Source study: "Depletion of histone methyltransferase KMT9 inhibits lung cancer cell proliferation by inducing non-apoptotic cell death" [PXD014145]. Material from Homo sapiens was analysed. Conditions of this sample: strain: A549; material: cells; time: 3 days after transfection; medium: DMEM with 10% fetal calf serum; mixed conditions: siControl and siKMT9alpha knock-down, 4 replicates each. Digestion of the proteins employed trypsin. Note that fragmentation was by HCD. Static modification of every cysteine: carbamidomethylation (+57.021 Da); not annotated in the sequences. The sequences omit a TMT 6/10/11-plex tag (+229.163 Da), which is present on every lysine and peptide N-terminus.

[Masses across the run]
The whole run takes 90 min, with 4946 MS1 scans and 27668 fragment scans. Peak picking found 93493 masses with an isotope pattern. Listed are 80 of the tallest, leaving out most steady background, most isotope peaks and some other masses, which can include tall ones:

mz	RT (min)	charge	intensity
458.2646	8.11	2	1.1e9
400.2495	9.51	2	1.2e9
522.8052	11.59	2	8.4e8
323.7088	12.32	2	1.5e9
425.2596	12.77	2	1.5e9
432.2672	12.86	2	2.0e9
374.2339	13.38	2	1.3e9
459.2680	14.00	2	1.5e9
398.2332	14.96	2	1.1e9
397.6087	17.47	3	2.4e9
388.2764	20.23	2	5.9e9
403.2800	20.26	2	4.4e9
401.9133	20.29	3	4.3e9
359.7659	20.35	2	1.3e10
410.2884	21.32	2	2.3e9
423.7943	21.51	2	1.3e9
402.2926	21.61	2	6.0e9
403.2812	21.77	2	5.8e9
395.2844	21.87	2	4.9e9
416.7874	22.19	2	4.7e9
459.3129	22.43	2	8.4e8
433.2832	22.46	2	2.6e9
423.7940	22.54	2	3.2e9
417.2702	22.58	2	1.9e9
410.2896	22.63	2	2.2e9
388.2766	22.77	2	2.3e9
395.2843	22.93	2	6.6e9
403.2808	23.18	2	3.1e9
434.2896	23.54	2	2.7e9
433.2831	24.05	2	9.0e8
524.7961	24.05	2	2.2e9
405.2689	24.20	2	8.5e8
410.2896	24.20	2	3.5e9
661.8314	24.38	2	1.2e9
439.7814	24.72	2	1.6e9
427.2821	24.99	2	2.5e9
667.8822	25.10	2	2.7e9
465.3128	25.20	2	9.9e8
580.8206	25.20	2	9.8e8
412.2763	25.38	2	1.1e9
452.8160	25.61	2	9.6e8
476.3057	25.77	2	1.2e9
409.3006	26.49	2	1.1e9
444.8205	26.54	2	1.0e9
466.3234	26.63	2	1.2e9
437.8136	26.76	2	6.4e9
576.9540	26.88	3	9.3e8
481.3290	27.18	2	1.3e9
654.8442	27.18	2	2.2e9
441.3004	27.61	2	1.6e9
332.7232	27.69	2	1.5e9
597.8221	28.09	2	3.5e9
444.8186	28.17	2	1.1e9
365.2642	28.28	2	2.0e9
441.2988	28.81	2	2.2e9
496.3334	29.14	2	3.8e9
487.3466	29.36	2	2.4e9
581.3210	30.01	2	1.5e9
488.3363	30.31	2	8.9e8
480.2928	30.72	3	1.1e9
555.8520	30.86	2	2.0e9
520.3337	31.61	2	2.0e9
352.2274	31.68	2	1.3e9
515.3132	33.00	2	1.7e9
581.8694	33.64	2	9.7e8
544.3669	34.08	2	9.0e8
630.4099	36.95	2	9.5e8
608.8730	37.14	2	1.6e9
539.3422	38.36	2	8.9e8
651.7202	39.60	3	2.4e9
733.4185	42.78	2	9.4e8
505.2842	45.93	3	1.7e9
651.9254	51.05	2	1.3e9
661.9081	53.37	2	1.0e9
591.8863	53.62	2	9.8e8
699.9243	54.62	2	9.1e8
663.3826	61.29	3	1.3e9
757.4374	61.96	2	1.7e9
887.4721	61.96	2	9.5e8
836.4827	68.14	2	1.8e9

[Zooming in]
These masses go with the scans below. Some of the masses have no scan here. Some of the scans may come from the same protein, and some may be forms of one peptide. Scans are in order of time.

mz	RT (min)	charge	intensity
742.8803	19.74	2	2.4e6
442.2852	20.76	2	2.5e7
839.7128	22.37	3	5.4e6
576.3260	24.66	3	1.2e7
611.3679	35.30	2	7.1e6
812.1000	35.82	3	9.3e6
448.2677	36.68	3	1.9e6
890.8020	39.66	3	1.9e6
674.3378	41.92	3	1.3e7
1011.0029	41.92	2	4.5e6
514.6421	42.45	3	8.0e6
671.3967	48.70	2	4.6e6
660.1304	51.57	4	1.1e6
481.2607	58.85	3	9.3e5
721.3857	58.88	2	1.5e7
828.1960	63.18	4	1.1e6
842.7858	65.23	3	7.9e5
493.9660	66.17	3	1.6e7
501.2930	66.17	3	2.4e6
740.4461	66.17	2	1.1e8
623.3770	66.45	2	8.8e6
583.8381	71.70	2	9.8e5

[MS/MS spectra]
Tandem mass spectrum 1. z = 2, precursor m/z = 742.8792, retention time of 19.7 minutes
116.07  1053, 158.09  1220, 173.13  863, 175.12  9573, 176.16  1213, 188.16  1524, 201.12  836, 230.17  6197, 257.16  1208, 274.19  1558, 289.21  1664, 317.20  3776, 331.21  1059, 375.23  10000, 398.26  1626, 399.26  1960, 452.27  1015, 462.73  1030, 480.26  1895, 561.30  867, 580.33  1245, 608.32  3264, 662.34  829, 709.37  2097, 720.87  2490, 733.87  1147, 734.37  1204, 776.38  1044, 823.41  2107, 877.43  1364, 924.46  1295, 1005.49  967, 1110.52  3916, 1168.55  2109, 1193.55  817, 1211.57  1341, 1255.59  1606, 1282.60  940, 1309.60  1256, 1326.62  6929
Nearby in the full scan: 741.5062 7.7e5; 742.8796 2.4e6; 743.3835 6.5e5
Marked peaks: 175.12: y1 +R; 274.19: y2 +V; 375.23: y3 +T; 561.30: y5 +AD; 662.34: y6 +T; 776.38: y7 +N; 877.43: y8 +T; 1005.49: y9 +Q; 1168.55: y10 +Y; 317.20: b1 +S; 480.26: b2 +Y; 608.32: b3 +Q; 709.37: b4 +T; 823.41: b5 +N; 924.46: b6 +T; 1110.52: b8 +AD; 1211.57: b9 +T; 158.09: y1-NH3; 257.16: y2-NH3; 1193.55: b9-H2O; 289.21: a1; 452.27: a2; 580.33: a3; 733.87: parent-H2O++; 734.37: parent-NH3++; 173.13: int(TV-CO); 201.12: int(TV); 230.17: tag ion
Best candidate: SYQTNTADTVR
Probability: 0.99
Protein: Beta-1,4 N-acetylgalactosaminyltransferase 1 (B4GALNT1, Q00973)

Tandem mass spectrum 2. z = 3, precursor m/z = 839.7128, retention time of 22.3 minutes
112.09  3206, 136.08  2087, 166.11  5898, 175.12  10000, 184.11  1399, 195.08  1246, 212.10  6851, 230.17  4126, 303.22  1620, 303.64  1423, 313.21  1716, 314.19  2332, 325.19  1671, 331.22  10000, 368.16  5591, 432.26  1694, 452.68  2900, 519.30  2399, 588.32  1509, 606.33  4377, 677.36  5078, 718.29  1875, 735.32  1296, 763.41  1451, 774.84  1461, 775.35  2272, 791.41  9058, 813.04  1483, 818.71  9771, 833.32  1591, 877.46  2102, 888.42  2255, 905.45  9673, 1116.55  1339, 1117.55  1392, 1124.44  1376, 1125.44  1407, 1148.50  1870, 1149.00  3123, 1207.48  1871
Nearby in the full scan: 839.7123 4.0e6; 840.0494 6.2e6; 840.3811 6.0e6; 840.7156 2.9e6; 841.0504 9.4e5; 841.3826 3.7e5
Marked peaks: 175.12: y1 +R; 166.11: y2++ +R; 303.64: y4++ +CD; 735.32: y5 +E; 368.16: y5++; 331.22: b1 +T; 432.26: b2 +T; 519.30: b3 +S; 606.33: b4 +S; 677.36: b5 +A; 791.41: b6 +N; 905.45: b7 +N; 1116.55: b9 +PN; 313.21: y2-H2O; 314.19: y2-NH3; 718.29: y5-NH3; 833.32: y6-NH3; 1124.44: y8-NH3; 588.32: b4-H2O; 888.42: b7-NH3; 303.22: a1; 763.41: a6; 877.46: a7; 184.11: int(NP-CO); 212.10: int(NP); 325.19: int(PNL); 112.09: immonium R-NH3; 136.08: immonium Y; 230.17: tag ion; 1117.55: b9 iso1; 1125.44: y8-NH3 iso1
Best candidate: TTSSANNPNLM[+15.9949]YQDECDRR
Probability: 0.99
Protein: Probable ATP-dependent RNA helicase DDX17 (DDX17, Q92841)

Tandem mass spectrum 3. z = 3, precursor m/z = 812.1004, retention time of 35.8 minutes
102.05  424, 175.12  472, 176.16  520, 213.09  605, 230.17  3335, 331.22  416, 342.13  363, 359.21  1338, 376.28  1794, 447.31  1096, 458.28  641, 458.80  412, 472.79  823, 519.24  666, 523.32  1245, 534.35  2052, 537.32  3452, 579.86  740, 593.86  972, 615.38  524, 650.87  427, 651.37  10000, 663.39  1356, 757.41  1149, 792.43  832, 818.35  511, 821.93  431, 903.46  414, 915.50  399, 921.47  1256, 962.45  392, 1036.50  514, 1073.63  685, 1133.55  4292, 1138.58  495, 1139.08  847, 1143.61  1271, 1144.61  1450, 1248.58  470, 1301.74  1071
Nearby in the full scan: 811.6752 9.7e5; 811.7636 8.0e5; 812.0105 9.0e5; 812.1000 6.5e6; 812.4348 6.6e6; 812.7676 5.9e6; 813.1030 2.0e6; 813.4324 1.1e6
Marked peaks: 376.28: y1 +K; 447.31: y2 +A; 534.35: y3 +S; 663.39: y4 +E; 792.43: y5 +E; 921.47: y6 +E; 1036.50: y7 +D; 1133.55: y8 +P; 1248.58: y9 +D; 359.21: b1 +E; 458.28: b2 +V; 472.79: b4++ +KE; 1073.63: b5 +E; 537.32: b5++; 593.86: b6++ +I; 1301.74: b7 +D; 651.37: b7++; 757.41: b9++ +PD; 821.93: b10++ +E; 903.46: y6-H2O; 331.22: a1; 213.09: int(DP); 342.13: int(PDE); 102.05: immonium E; 230.17: tag ion
Best candidate: EVKEEIDPDEEESAK
Probability: 0.99
Protein: Ribosome biogenesis protein BMS1 homolog (BMS1, Q14692)

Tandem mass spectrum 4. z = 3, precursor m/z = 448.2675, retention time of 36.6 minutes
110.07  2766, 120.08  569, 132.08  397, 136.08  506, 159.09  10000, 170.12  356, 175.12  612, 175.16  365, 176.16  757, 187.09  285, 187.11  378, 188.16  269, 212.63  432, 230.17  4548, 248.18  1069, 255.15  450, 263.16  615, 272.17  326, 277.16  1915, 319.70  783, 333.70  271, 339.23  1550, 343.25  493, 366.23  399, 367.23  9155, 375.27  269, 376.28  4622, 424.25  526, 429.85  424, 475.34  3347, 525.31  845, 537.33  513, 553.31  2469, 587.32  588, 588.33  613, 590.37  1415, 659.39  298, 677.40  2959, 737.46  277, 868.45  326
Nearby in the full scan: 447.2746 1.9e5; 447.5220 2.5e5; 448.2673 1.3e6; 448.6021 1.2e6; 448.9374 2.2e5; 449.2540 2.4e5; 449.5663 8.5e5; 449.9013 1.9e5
Marked peaks: 376.28: y1 +K; 475.34: y2 +V; 590.37: y3 +D; 677.40: y4 +S; 367.23: b1 +H; 553.31: b2 +W; 277.16: b2++; 333.70: b3++ +L; 868.45: b5 +SD; 659.39: y4-H2O; 339.23: a1; 525.31: a2; 110.07: immonium H; 159.09: immonium W; 230.17: tag ion
Best candidate: HWLSDVK
Probability: 0.99
Protein: Microtubule-actin cross-linking factor 1, isoforms 1/2/3/4/5 (MACF1, Q9UPN3)

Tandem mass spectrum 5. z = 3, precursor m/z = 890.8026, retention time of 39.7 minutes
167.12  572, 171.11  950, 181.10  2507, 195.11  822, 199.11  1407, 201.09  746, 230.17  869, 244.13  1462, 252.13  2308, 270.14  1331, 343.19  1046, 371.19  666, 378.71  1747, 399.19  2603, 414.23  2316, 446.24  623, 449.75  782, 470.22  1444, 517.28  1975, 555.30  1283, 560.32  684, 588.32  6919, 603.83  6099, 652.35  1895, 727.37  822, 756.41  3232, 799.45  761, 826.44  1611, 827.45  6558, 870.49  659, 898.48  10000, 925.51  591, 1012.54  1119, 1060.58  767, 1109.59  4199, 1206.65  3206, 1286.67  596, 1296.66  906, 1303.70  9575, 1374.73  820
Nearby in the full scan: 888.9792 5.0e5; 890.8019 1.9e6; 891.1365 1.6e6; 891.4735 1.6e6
Marked peaks: 244.13: y2 +PQ; 470.22: y4 +PE; 727.37: y6 +TR; 826.44: y7 +V; 925.51: y8 +V; 1012.54: y9 +S; 1109.59: y10 +P; 555.30: y10++; 1206.65: y11 +P; 603.83: y11++; 1303.70: y12 +P; 652.35: y12++; 1374.73: y13 +A; 446.24: b2 +ES; 517.28: b3 +A; 588.32: b4 +A; 756.41: b6 +PA; 827.45: b7 +A; 898.48: b8 +A; 1296.66: b12; 1286.67: y12-NH3; 560.32: a4; 799.45: a7; 870.49: a8; 167.12: int(PP-CO); 171.11: int(PT-CO); 181.10: int(PT-H2O); 195.11: int(PP); 199.11: int(PT); 201.09: int(AE); 252.13: int(APT-H2O); 270.14: int(APT); 399.19: int(PTAE); 230.17: tag ion
Best candidate: ESAAPAAAPTAEAPPPSVVTRPEPQ
Probability: 0.99
Protein: Probable ATP-dependent RNA helicase DDX17 (DDX17, Q92841)

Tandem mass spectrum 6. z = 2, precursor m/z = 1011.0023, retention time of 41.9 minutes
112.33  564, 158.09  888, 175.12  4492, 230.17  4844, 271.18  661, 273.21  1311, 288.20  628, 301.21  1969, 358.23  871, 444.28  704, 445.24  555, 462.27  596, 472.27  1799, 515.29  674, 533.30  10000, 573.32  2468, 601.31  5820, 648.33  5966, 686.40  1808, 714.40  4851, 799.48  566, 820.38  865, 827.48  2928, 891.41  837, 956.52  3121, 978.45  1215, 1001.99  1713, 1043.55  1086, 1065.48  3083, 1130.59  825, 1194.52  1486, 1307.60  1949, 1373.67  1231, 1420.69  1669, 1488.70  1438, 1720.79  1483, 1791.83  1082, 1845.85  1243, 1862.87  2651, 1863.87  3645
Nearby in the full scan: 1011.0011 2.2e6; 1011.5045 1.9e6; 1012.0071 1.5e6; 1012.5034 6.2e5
Marked peaks: 175.12: y1 +R; 288.20: y2 +L; 462.27: y4 +SS; 533.30: y5 +A; 648.33: y6 +D; 820.38: y8 +GD; 891.41: y9 +A; 978.45: y10 +S; 1065.48: y11 +S; 1194.52: y12 +E; 1307.60: y13 +L; 1420.69: y14 +L; 1720.79: y17 +GNE; 301.21: b1 +A; 358.23: b2 +G; 472.27: b3 +N; 601.31: b4 +E; 714.40: b5 +L; 827.48: b6 +L; 956.52: b7 +E; 1043.55: b8 +S; 1130.59: b9 +S; 1373.67: b12 +AGD; 1488.70: b13 +D; 158.09: y1-NH3; 271.18: y2-NH3; 445.24: y4-NH3; 515.29: y5-H2O; 273.21: a1; 444.28: a3; 573.32: a4; 686.40: a5; 799.48: a6; 1001.99: parent-H2O++; 230.17: tag ion
Best candidate: AGNELLESSAGDDASSLR
Probability: 0.99
Protein: Microtubule-actin cross-linking factor 1, isoforms 1/2/3/4/5 (MACF1, Q9UPN3)

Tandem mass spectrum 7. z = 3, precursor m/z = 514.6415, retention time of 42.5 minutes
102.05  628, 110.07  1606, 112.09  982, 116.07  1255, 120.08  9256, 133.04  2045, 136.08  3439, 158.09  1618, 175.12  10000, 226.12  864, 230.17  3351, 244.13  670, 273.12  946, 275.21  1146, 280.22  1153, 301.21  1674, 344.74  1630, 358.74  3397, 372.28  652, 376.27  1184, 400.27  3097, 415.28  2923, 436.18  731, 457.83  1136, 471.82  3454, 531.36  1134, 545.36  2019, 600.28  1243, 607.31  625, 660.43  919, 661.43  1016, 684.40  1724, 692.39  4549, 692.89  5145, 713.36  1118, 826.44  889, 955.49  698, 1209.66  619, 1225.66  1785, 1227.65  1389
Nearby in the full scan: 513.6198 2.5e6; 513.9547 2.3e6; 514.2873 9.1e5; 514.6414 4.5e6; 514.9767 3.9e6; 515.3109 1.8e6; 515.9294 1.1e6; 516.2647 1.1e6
Marked peaks: 175.12: y1 +R; 600.28: y4 +FYD; 713.36: y5 +L; 826.44: y6 +I; 955.49: y7 +E; 358.74: b2++ +KE; 415.28: b3++ +I; 471.82: b4++ +L; 545.36: b5++ +F; 684.40: b7++ +YD; 158.09: y1-NH3; 273.12: y2-NH3; 436.18: y3-NH3; 102.05: immonium E; 112.09: immonium R-NH3; 120.08: immonium F; 136.08: immonium Y; 230.17: tag ion
Best candidate: KEILFYDR
Probability: 0.99
Protein: RNA cytosine C(5)-methyltransferase NSUN2 (NSUN2, Q08J23)

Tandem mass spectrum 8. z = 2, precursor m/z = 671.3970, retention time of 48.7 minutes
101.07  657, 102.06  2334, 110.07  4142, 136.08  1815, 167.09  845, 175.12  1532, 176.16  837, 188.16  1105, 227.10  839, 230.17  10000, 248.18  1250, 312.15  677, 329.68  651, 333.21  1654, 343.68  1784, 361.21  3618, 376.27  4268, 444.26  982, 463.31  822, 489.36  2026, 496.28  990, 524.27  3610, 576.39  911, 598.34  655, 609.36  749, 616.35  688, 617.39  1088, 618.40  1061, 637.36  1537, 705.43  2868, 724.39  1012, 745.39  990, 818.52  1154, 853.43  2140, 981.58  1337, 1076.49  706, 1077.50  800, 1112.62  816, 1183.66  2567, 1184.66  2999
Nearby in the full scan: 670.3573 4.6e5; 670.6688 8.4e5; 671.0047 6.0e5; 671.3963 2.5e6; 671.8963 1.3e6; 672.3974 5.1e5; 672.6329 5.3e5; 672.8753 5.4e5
Marked peaks: 376.27: y1 +K; 489.36: y2 +L; 618.40: y3 +E; 705.43: y4 +S; 818.52: y5 +I; 981.58: y6 +Y; 361.21: b1 +M; 524.27: b2 +Y; 637.36: b3 +I; 724.39: b4 +S; 853.43: b5 +E; 333.21: a1; 496.28: a2; 609.36: a3; 102.06: immonium E; 136.08: immonium Y; 230.17: tag ion
Best candidate: MYISELK
Probability: 0.99
Protein: Microtubule-actin cross-linking factor 1, isoforms 1/2/3/4/5 (MACF1, Q9UPN3)

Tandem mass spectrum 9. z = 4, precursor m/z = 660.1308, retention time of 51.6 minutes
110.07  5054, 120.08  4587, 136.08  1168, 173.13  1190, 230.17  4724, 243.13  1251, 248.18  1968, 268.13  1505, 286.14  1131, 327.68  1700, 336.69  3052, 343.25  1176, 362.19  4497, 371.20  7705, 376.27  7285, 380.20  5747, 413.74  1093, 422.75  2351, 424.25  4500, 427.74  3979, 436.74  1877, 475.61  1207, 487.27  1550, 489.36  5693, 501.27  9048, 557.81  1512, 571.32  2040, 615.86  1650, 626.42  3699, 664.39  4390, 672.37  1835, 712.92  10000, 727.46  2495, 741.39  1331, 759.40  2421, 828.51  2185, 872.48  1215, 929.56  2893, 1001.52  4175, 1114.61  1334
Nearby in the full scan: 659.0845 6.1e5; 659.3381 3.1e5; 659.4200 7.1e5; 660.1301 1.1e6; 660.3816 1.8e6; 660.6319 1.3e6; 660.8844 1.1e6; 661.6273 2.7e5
Marked peaks: 376.27: y1 +K; 489.36: y2 +L; 626.42: y3 +H; 727.46: y4 +T; 828.51: y5 +T; 929.56: y6 +T; 615.86: y9++ +STL; 664.39: y10++ +P; 712.92: y11++ +P; 475.61: y11+++; 424.25: b2 +GH; 571.32: b3 +F; 672.37: b4 +T; 336.69: b4++; 759.40: b5 +S; 380.20: b5++; 872.48: b6 +L; 436.74: b6++; 1001.52: b7 +E; 501.27: b7++; 1114.61: b8 +L; 557.81: b8++; 327.68: b4-H2O++; 741.39: b5-H2O; 371.20: b5-H2O++; 427.74: b6-H2O++; 243.13: int(LE); 268.13: int(PST-H2O); 286.14: int(PST); 110.07: immonium H; 120.08: immonium F; 230.17: tag ion
Best candidate: GHFTSLELVPPSTLTTTHLK
Probability: 0.99
Protein: Microtubule-actin cross-linking factor 1, isoforms 1/2/3/4/5 (MACF1, Q9UPN3)

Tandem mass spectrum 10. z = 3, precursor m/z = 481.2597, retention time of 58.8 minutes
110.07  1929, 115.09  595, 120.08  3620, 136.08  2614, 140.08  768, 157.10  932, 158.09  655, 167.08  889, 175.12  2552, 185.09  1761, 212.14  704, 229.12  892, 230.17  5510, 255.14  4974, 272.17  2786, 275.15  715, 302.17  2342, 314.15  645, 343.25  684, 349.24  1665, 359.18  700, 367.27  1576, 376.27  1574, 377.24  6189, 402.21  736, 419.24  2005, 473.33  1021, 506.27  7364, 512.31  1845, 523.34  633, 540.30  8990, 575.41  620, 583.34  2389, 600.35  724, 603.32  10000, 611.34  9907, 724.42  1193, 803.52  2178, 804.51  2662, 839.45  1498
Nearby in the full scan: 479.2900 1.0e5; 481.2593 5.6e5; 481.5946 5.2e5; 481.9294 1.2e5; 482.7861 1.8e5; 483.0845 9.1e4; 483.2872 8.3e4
Marked peaks: 175.12: y1 +R; 272.17: y2 +P; 419.24: y3 +F; 506.27: y4 +S; 603.32: y5 +P; 302.17: y5++; 377.24: b1 +F; 540.30: b2 +Y; 611.34: b3 +A; 724.42: b4 +L; 839.45: b5 +D; 158.09: y1-NH3; 255.14: y2-NH3; 402.21: y3-NH3; 349.24: a1; 512.31: a2; 583.34: a3; 157.10: int(PS-CO); 167.08: int(PS-H2O); 185.09: int(PS); 229.12: int(LD); 120.08: immonium F; 136.08: immonium Y; 230.17: tag ion
Best candidate: FYALDPSFPR
Probability: 0.99
Protein: RNA cytosine C(5)-methyltransferase NSUN2 (NSUN2, Q08J23)

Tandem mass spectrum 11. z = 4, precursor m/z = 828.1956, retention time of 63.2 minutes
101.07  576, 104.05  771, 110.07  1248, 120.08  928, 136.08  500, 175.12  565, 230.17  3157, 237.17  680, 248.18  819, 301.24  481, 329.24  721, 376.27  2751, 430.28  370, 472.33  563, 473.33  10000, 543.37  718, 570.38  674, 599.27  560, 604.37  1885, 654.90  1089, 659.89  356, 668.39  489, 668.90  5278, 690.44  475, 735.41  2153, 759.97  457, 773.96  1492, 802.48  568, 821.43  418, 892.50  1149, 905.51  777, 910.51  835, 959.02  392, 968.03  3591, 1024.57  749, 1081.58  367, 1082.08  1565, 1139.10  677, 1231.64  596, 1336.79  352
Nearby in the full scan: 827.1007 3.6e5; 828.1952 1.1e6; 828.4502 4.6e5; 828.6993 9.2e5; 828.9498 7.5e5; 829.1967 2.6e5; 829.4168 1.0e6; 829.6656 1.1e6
Marked peaks: 376.27: y1 +K; 473.33: y2 +P; 237.17: y2++; 604.37: y3 +M; 735.41: y4 +M; 905.51: y6 +GL; 329.24: b1 +V; 430.28: b2 +T; 543.37: b3 +L; 690.44: b4 +F; 892.50: b6 +SD; 1336.79: b8 +SK; 668.90: b8++; 773.96: b10++ +PL; 910.51: b13++ +GSE; 968.03: b14++ +D; 1024.57: b15++ +I; 1082.08: b16++ +D; 1139.10: b17++ +N; 1231.64: b19++ +QG; 659.89: b8-H2O++; 959.02: b14-H2O++; 301.24: a1; 599.27: int(PLGSED); 101.07: immonium Q; 104.05: immonium M; 120.08: immonium F; 230.17: tag ion
Best candidate: VTLFSDSKPLGSEDIDNQGLMMPK
Probability: 0.99
Protein: Ribosome biogenesis protein BMS1 homolog (BMS1, Q14692)

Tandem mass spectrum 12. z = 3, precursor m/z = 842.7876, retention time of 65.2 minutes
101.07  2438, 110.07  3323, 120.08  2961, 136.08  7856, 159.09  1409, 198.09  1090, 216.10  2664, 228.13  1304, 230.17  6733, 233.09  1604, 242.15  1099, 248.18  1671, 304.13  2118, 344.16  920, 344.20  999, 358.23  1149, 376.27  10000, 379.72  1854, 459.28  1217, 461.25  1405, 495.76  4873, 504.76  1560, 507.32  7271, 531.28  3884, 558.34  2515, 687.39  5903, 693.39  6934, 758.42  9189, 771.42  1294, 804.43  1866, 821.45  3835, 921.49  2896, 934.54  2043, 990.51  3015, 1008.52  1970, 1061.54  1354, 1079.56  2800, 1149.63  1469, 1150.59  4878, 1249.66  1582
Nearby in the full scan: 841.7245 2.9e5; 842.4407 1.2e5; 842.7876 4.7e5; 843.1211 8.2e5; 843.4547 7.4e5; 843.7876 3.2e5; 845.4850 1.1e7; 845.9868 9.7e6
Marked peaks: 376.27: y1 +K; 507.32: y2 +M; 693.39: y3 +W; 821.45: y4 +Q; 934.54: y5 +L; 1149.63: y7 +SQ; 358.23: b1 +Q; 459.28: b2 +T; 558.34: b3 +V; 687.39: b4 +E; 758.42: b5 +A; 921.49: b6 +Y; 1008.52: b7 +S; 1079.56: b8 +A; 1150.59: b9 +A; 1249.66: b10 +V; 804.43: y4-NH3; 990.51: b7-H2O; 1061.54: b8-H2O; 198.09: int(QS-H2O); 216.10: int(QS); 228.13: int(VQ); 242.15: int(QL); 344.16: int(QSQ); 101.07: immonium Q; 136.08: immonium Y; 159.09: immonium W; 230.17: tag ion
Best candidate: QTVEAYSAAVQSQLQWMK
Probability: 0.99
Protein: Microtubule-actin cross-linking factor 1, isoforms 1/2/3/4/5 (MACF1, Q9UPN3)

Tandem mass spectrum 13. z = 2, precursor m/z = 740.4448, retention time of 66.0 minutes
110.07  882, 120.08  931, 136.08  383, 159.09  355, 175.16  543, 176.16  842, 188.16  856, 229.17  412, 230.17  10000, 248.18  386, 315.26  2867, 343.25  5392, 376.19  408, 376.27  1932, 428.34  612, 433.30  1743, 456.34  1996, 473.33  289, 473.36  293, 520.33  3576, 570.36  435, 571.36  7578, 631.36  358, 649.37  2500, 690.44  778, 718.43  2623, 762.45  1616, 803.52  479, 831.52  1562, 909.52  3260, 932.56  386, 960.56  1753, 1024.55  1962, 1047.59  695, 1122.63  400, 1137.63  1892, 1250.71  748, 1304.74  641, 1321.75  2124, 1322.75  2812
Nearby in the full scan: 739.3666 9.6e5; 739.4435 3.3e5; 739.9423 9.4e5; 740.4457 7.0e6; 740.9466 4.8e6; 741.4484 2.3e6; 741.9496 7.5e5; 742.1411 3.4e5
Marked peaks: 376.27: y1 +K; 433.30: y2 +G; 520.33: y3 +S; 649.37: y4 +E; 762.45: y5 +L; 909.52: y6 +F; 1024.55: y7 +D; 1137.63: y8 +I; 343.25: b1 +L; 456.34: b2 +I; 571.36: b3 +D; 718.43: b4 +F; 831.52: b5 +L; 960.56: b6 +E; 1047.59: b7 +S; 631.36: y4-H2O; 315.26: a1; 428.34: a2; 690.44: a4; 803.52: a5; 932.56: a6; 376.19: int(IDF); 120.08: immonium F; 230.17: tag ion
Best candidate: LIDFLESGK
Probability: 0.99
Protein: Probable ATP-dependent RNA helicase DDX17 (DDX17, Q92841)

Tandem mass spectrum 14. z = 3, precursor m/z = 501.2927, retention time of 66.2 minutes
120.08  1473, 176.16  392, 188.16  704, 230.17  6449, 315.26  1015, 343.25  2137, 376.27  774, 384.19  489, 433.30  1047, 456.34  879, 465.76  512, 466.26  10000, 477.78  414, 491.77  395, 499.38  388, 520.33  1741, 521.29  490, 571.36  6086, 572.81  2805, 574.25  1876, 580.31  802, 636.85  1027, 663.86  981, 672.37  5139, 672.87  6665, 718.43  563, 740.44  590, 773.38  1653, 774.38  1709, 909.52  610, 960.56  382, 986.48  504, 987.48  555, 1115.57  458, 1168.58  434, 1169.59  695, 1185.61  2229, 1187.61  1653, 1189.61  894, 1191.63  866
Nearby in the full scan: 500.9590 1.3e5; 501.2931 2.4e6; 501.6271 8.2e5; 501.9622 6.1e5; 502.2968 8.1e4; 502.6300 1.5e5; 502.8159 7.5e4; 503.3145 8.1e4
Compared with scan 13, the neutral mass is about 21.98 Da heavier. Shared peaks include that scan's b1, b2, b3, b4, y1, y2 and y3.
Marked peaks: 376.27: y1 +K; 433.30: y2 +G; 520.33: y3 +S; 466.26: y6++ +FLE[+21.9819]; 580.31: y8++ +ID; 343.25: b1 +L; 456.34: b2 +I; 571.36: b3 +D; 718.43: b4 +F; 315.26: a1; 120.08: immonium F; 230.17: tag ion
Best candidate: LIDFLESGK with a sodium ion in place of a proton (+21.982 Da) (unlocalised)
Probability: 0.90
Protein: Probable ATP-dependent RNA helicase DDX17 (DDX17, Q92841)

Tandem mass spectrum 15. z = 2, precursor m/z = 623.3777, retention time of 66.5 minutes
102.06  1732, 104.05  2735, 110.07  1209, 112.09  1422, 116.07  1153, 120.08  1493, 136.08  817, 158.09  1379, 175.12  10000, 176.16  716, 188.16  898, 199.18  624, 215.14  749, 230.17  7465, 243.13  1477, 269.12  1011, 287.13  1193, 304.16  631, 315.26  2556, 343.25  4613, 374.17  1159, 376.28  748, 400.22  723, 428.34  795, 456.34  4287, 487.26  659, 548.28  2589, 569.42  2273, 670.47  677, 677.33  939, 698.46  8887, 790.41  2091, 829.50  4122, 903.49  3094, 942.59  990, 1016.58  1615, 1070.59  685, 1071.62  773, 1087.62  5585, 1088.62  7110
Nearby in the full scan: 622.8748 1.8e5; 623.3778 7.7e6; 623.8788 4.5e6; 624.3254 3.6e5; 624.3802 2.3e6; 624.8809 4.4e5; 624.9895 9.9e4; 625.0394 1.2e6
Marked peaks: 175.12: y1 +R; 304.16: y2 +E; 548.28: y4 +ML; 677.33: y5 +E; 790.41: y6 +I; 903.49: y7 +I; 343.25: b1 +L; 456.34: b2 +I; 569.42: b3 +I; 698.46: b4 +E; 829.50: b5 +M; 942.59: b6 +L; 158.09: y1-NH3; 287.13: y2-NH3; 400.22: y3-NH3; 315.26: a1; 428.34: a2; 670.47: a4; 215.14: int(IE-CO); 243.13: int(IE); 374.17: int(IEM); 487.26: int(IIEM); 102.06: immonium E; 104.05: immonium M; 112.09: immonium R-NH3; 230.17: tag ion
Best candidate: LIIEMLER
Probability: 0.99
Protein: Microtubule-actin cross-linking factor 1, isoforms 1/2/3/4/5 (MACF1, Q9UPN3)

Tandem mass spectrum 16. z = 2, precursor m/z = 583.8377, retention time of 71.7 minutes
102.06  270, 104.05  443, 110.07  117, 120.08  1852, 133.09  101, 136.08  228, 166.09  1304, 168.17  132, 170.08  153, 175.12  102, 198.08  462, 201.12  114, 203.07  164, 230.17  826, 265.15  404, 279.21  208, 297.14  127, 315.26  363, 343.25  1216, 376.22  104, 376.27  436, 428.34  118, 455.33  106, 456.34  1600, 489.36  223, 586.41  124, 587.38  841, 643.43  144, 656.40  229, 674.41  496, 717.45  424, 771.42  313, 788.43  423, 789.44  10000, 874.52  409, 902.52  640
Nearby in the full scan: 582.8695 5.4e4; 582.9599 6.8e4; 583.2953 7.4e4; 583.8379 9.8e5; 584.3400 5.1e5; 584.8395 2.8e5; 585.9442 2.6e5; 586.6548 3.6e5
Marked peaks: 166.09: y1 +F; 265.15: y2 +V; 343.25: b1 +L; 456.34: b2 +L; 587.38: b3 +M; 674.41: b4 +S; 789.44: b5 +D; 902.52: b6 +I; 656.40: b4-H2O; 771.42: b5-H2O; 315.26: a1; 428.34: a2; 874.52: a6; 203.07: int(SD); 104.05: immonium M; 120.08: immonium F; 230.17: tag ion
Best candidate: LLMSDIVF
Probability: 0.99
Protein: Ribosome biogenesis protein BMS1 homolog (BMS1, Q14692)

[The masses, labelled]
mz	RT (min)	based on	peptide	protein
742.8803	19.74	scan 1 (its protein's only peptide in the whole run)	SYQTNTADTVR	B4GALNT1 (rests on one peptide)
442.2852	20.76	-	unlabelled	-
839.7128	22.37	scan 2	TTSSANNPNLM[+15.9949]YQDECDRR	DDX17
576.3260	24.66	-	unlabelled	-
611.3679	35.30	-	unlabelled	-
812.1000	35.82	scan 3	EVKEEIDPDEEESAK	BMS1
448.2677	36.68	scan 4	HWLSDVK	MACF1
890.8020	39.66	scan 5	ESAAPAAAPTAEAPPPSVVTRPEPQ	DDX17
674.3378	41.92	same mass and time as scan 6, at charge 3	AGNELLESSAGDDASSLR	MACF1
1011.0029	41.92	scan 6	AGNELLESSAGDDASSLR	MACF1
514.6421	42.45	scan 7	KEILFYDR	NSUN2
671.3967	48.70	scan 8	MYISELK	MACF1
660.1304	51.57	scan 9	GHFTSLELVPPSTLTTTHLK	MACF1
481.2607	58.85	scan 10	FYALDPSFPR	NSUN2
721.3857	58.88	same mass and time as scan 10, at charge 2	FYALDPSFPR	NSUN2
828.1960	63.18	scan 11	VTLFSDSKPLGSEDIDNQGLMMPK	BMS1
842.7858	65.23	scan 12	QTVEAYSAAVQSQLQWMK	MACF1
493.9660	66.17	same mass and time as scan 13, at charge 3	LIDFLESGK	DDX17
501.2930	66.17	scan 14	LIDFLESGK, carrying a sodium ion in place of a proton (+21.982 Da) at an undetermined site	DDX17
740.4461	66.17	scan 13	LIDFLESGK	DDX17
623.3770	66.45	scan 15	LIIEMLER	MACF1
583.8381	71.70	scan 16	LLMSDIVF	BMS1

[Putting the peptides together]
- Scans 2, 5, 13 and 14: 3 peptides of Probable ATP-dependent RNA helicase DDX17 (DDX17, Q92841). These scans cover residues 36-60, 305-313 and 569-587 of its 729 residues.
- Scans 3, 11 and 16: 3 peptides of Ribosome biogenesis protein BMS1 homolog (BMS1, Q14692). These scans cover residues 392-415, 808-822 and 1090-1097 of its 1282 residues.
- Scans 4, 6, 8, 9, 12 and 15: 6 peptides of Microtubule-actin cross-linking factor 1, isoforms 1/2/3/4/5 (MACF1, Q9UPN3). These scans cover residues 408-415, 530-549, 755-772, 1048-1054, 1202-1208 and 6286-6303 of its 7388 residues.
- Scans 7 and 10: 2 peptides of RNA cytosine C(5)-methyltransferase NSUN2 (NSUN2, Q08J23). These scans cover residues 257-264 and 536-545 of its 767 residues.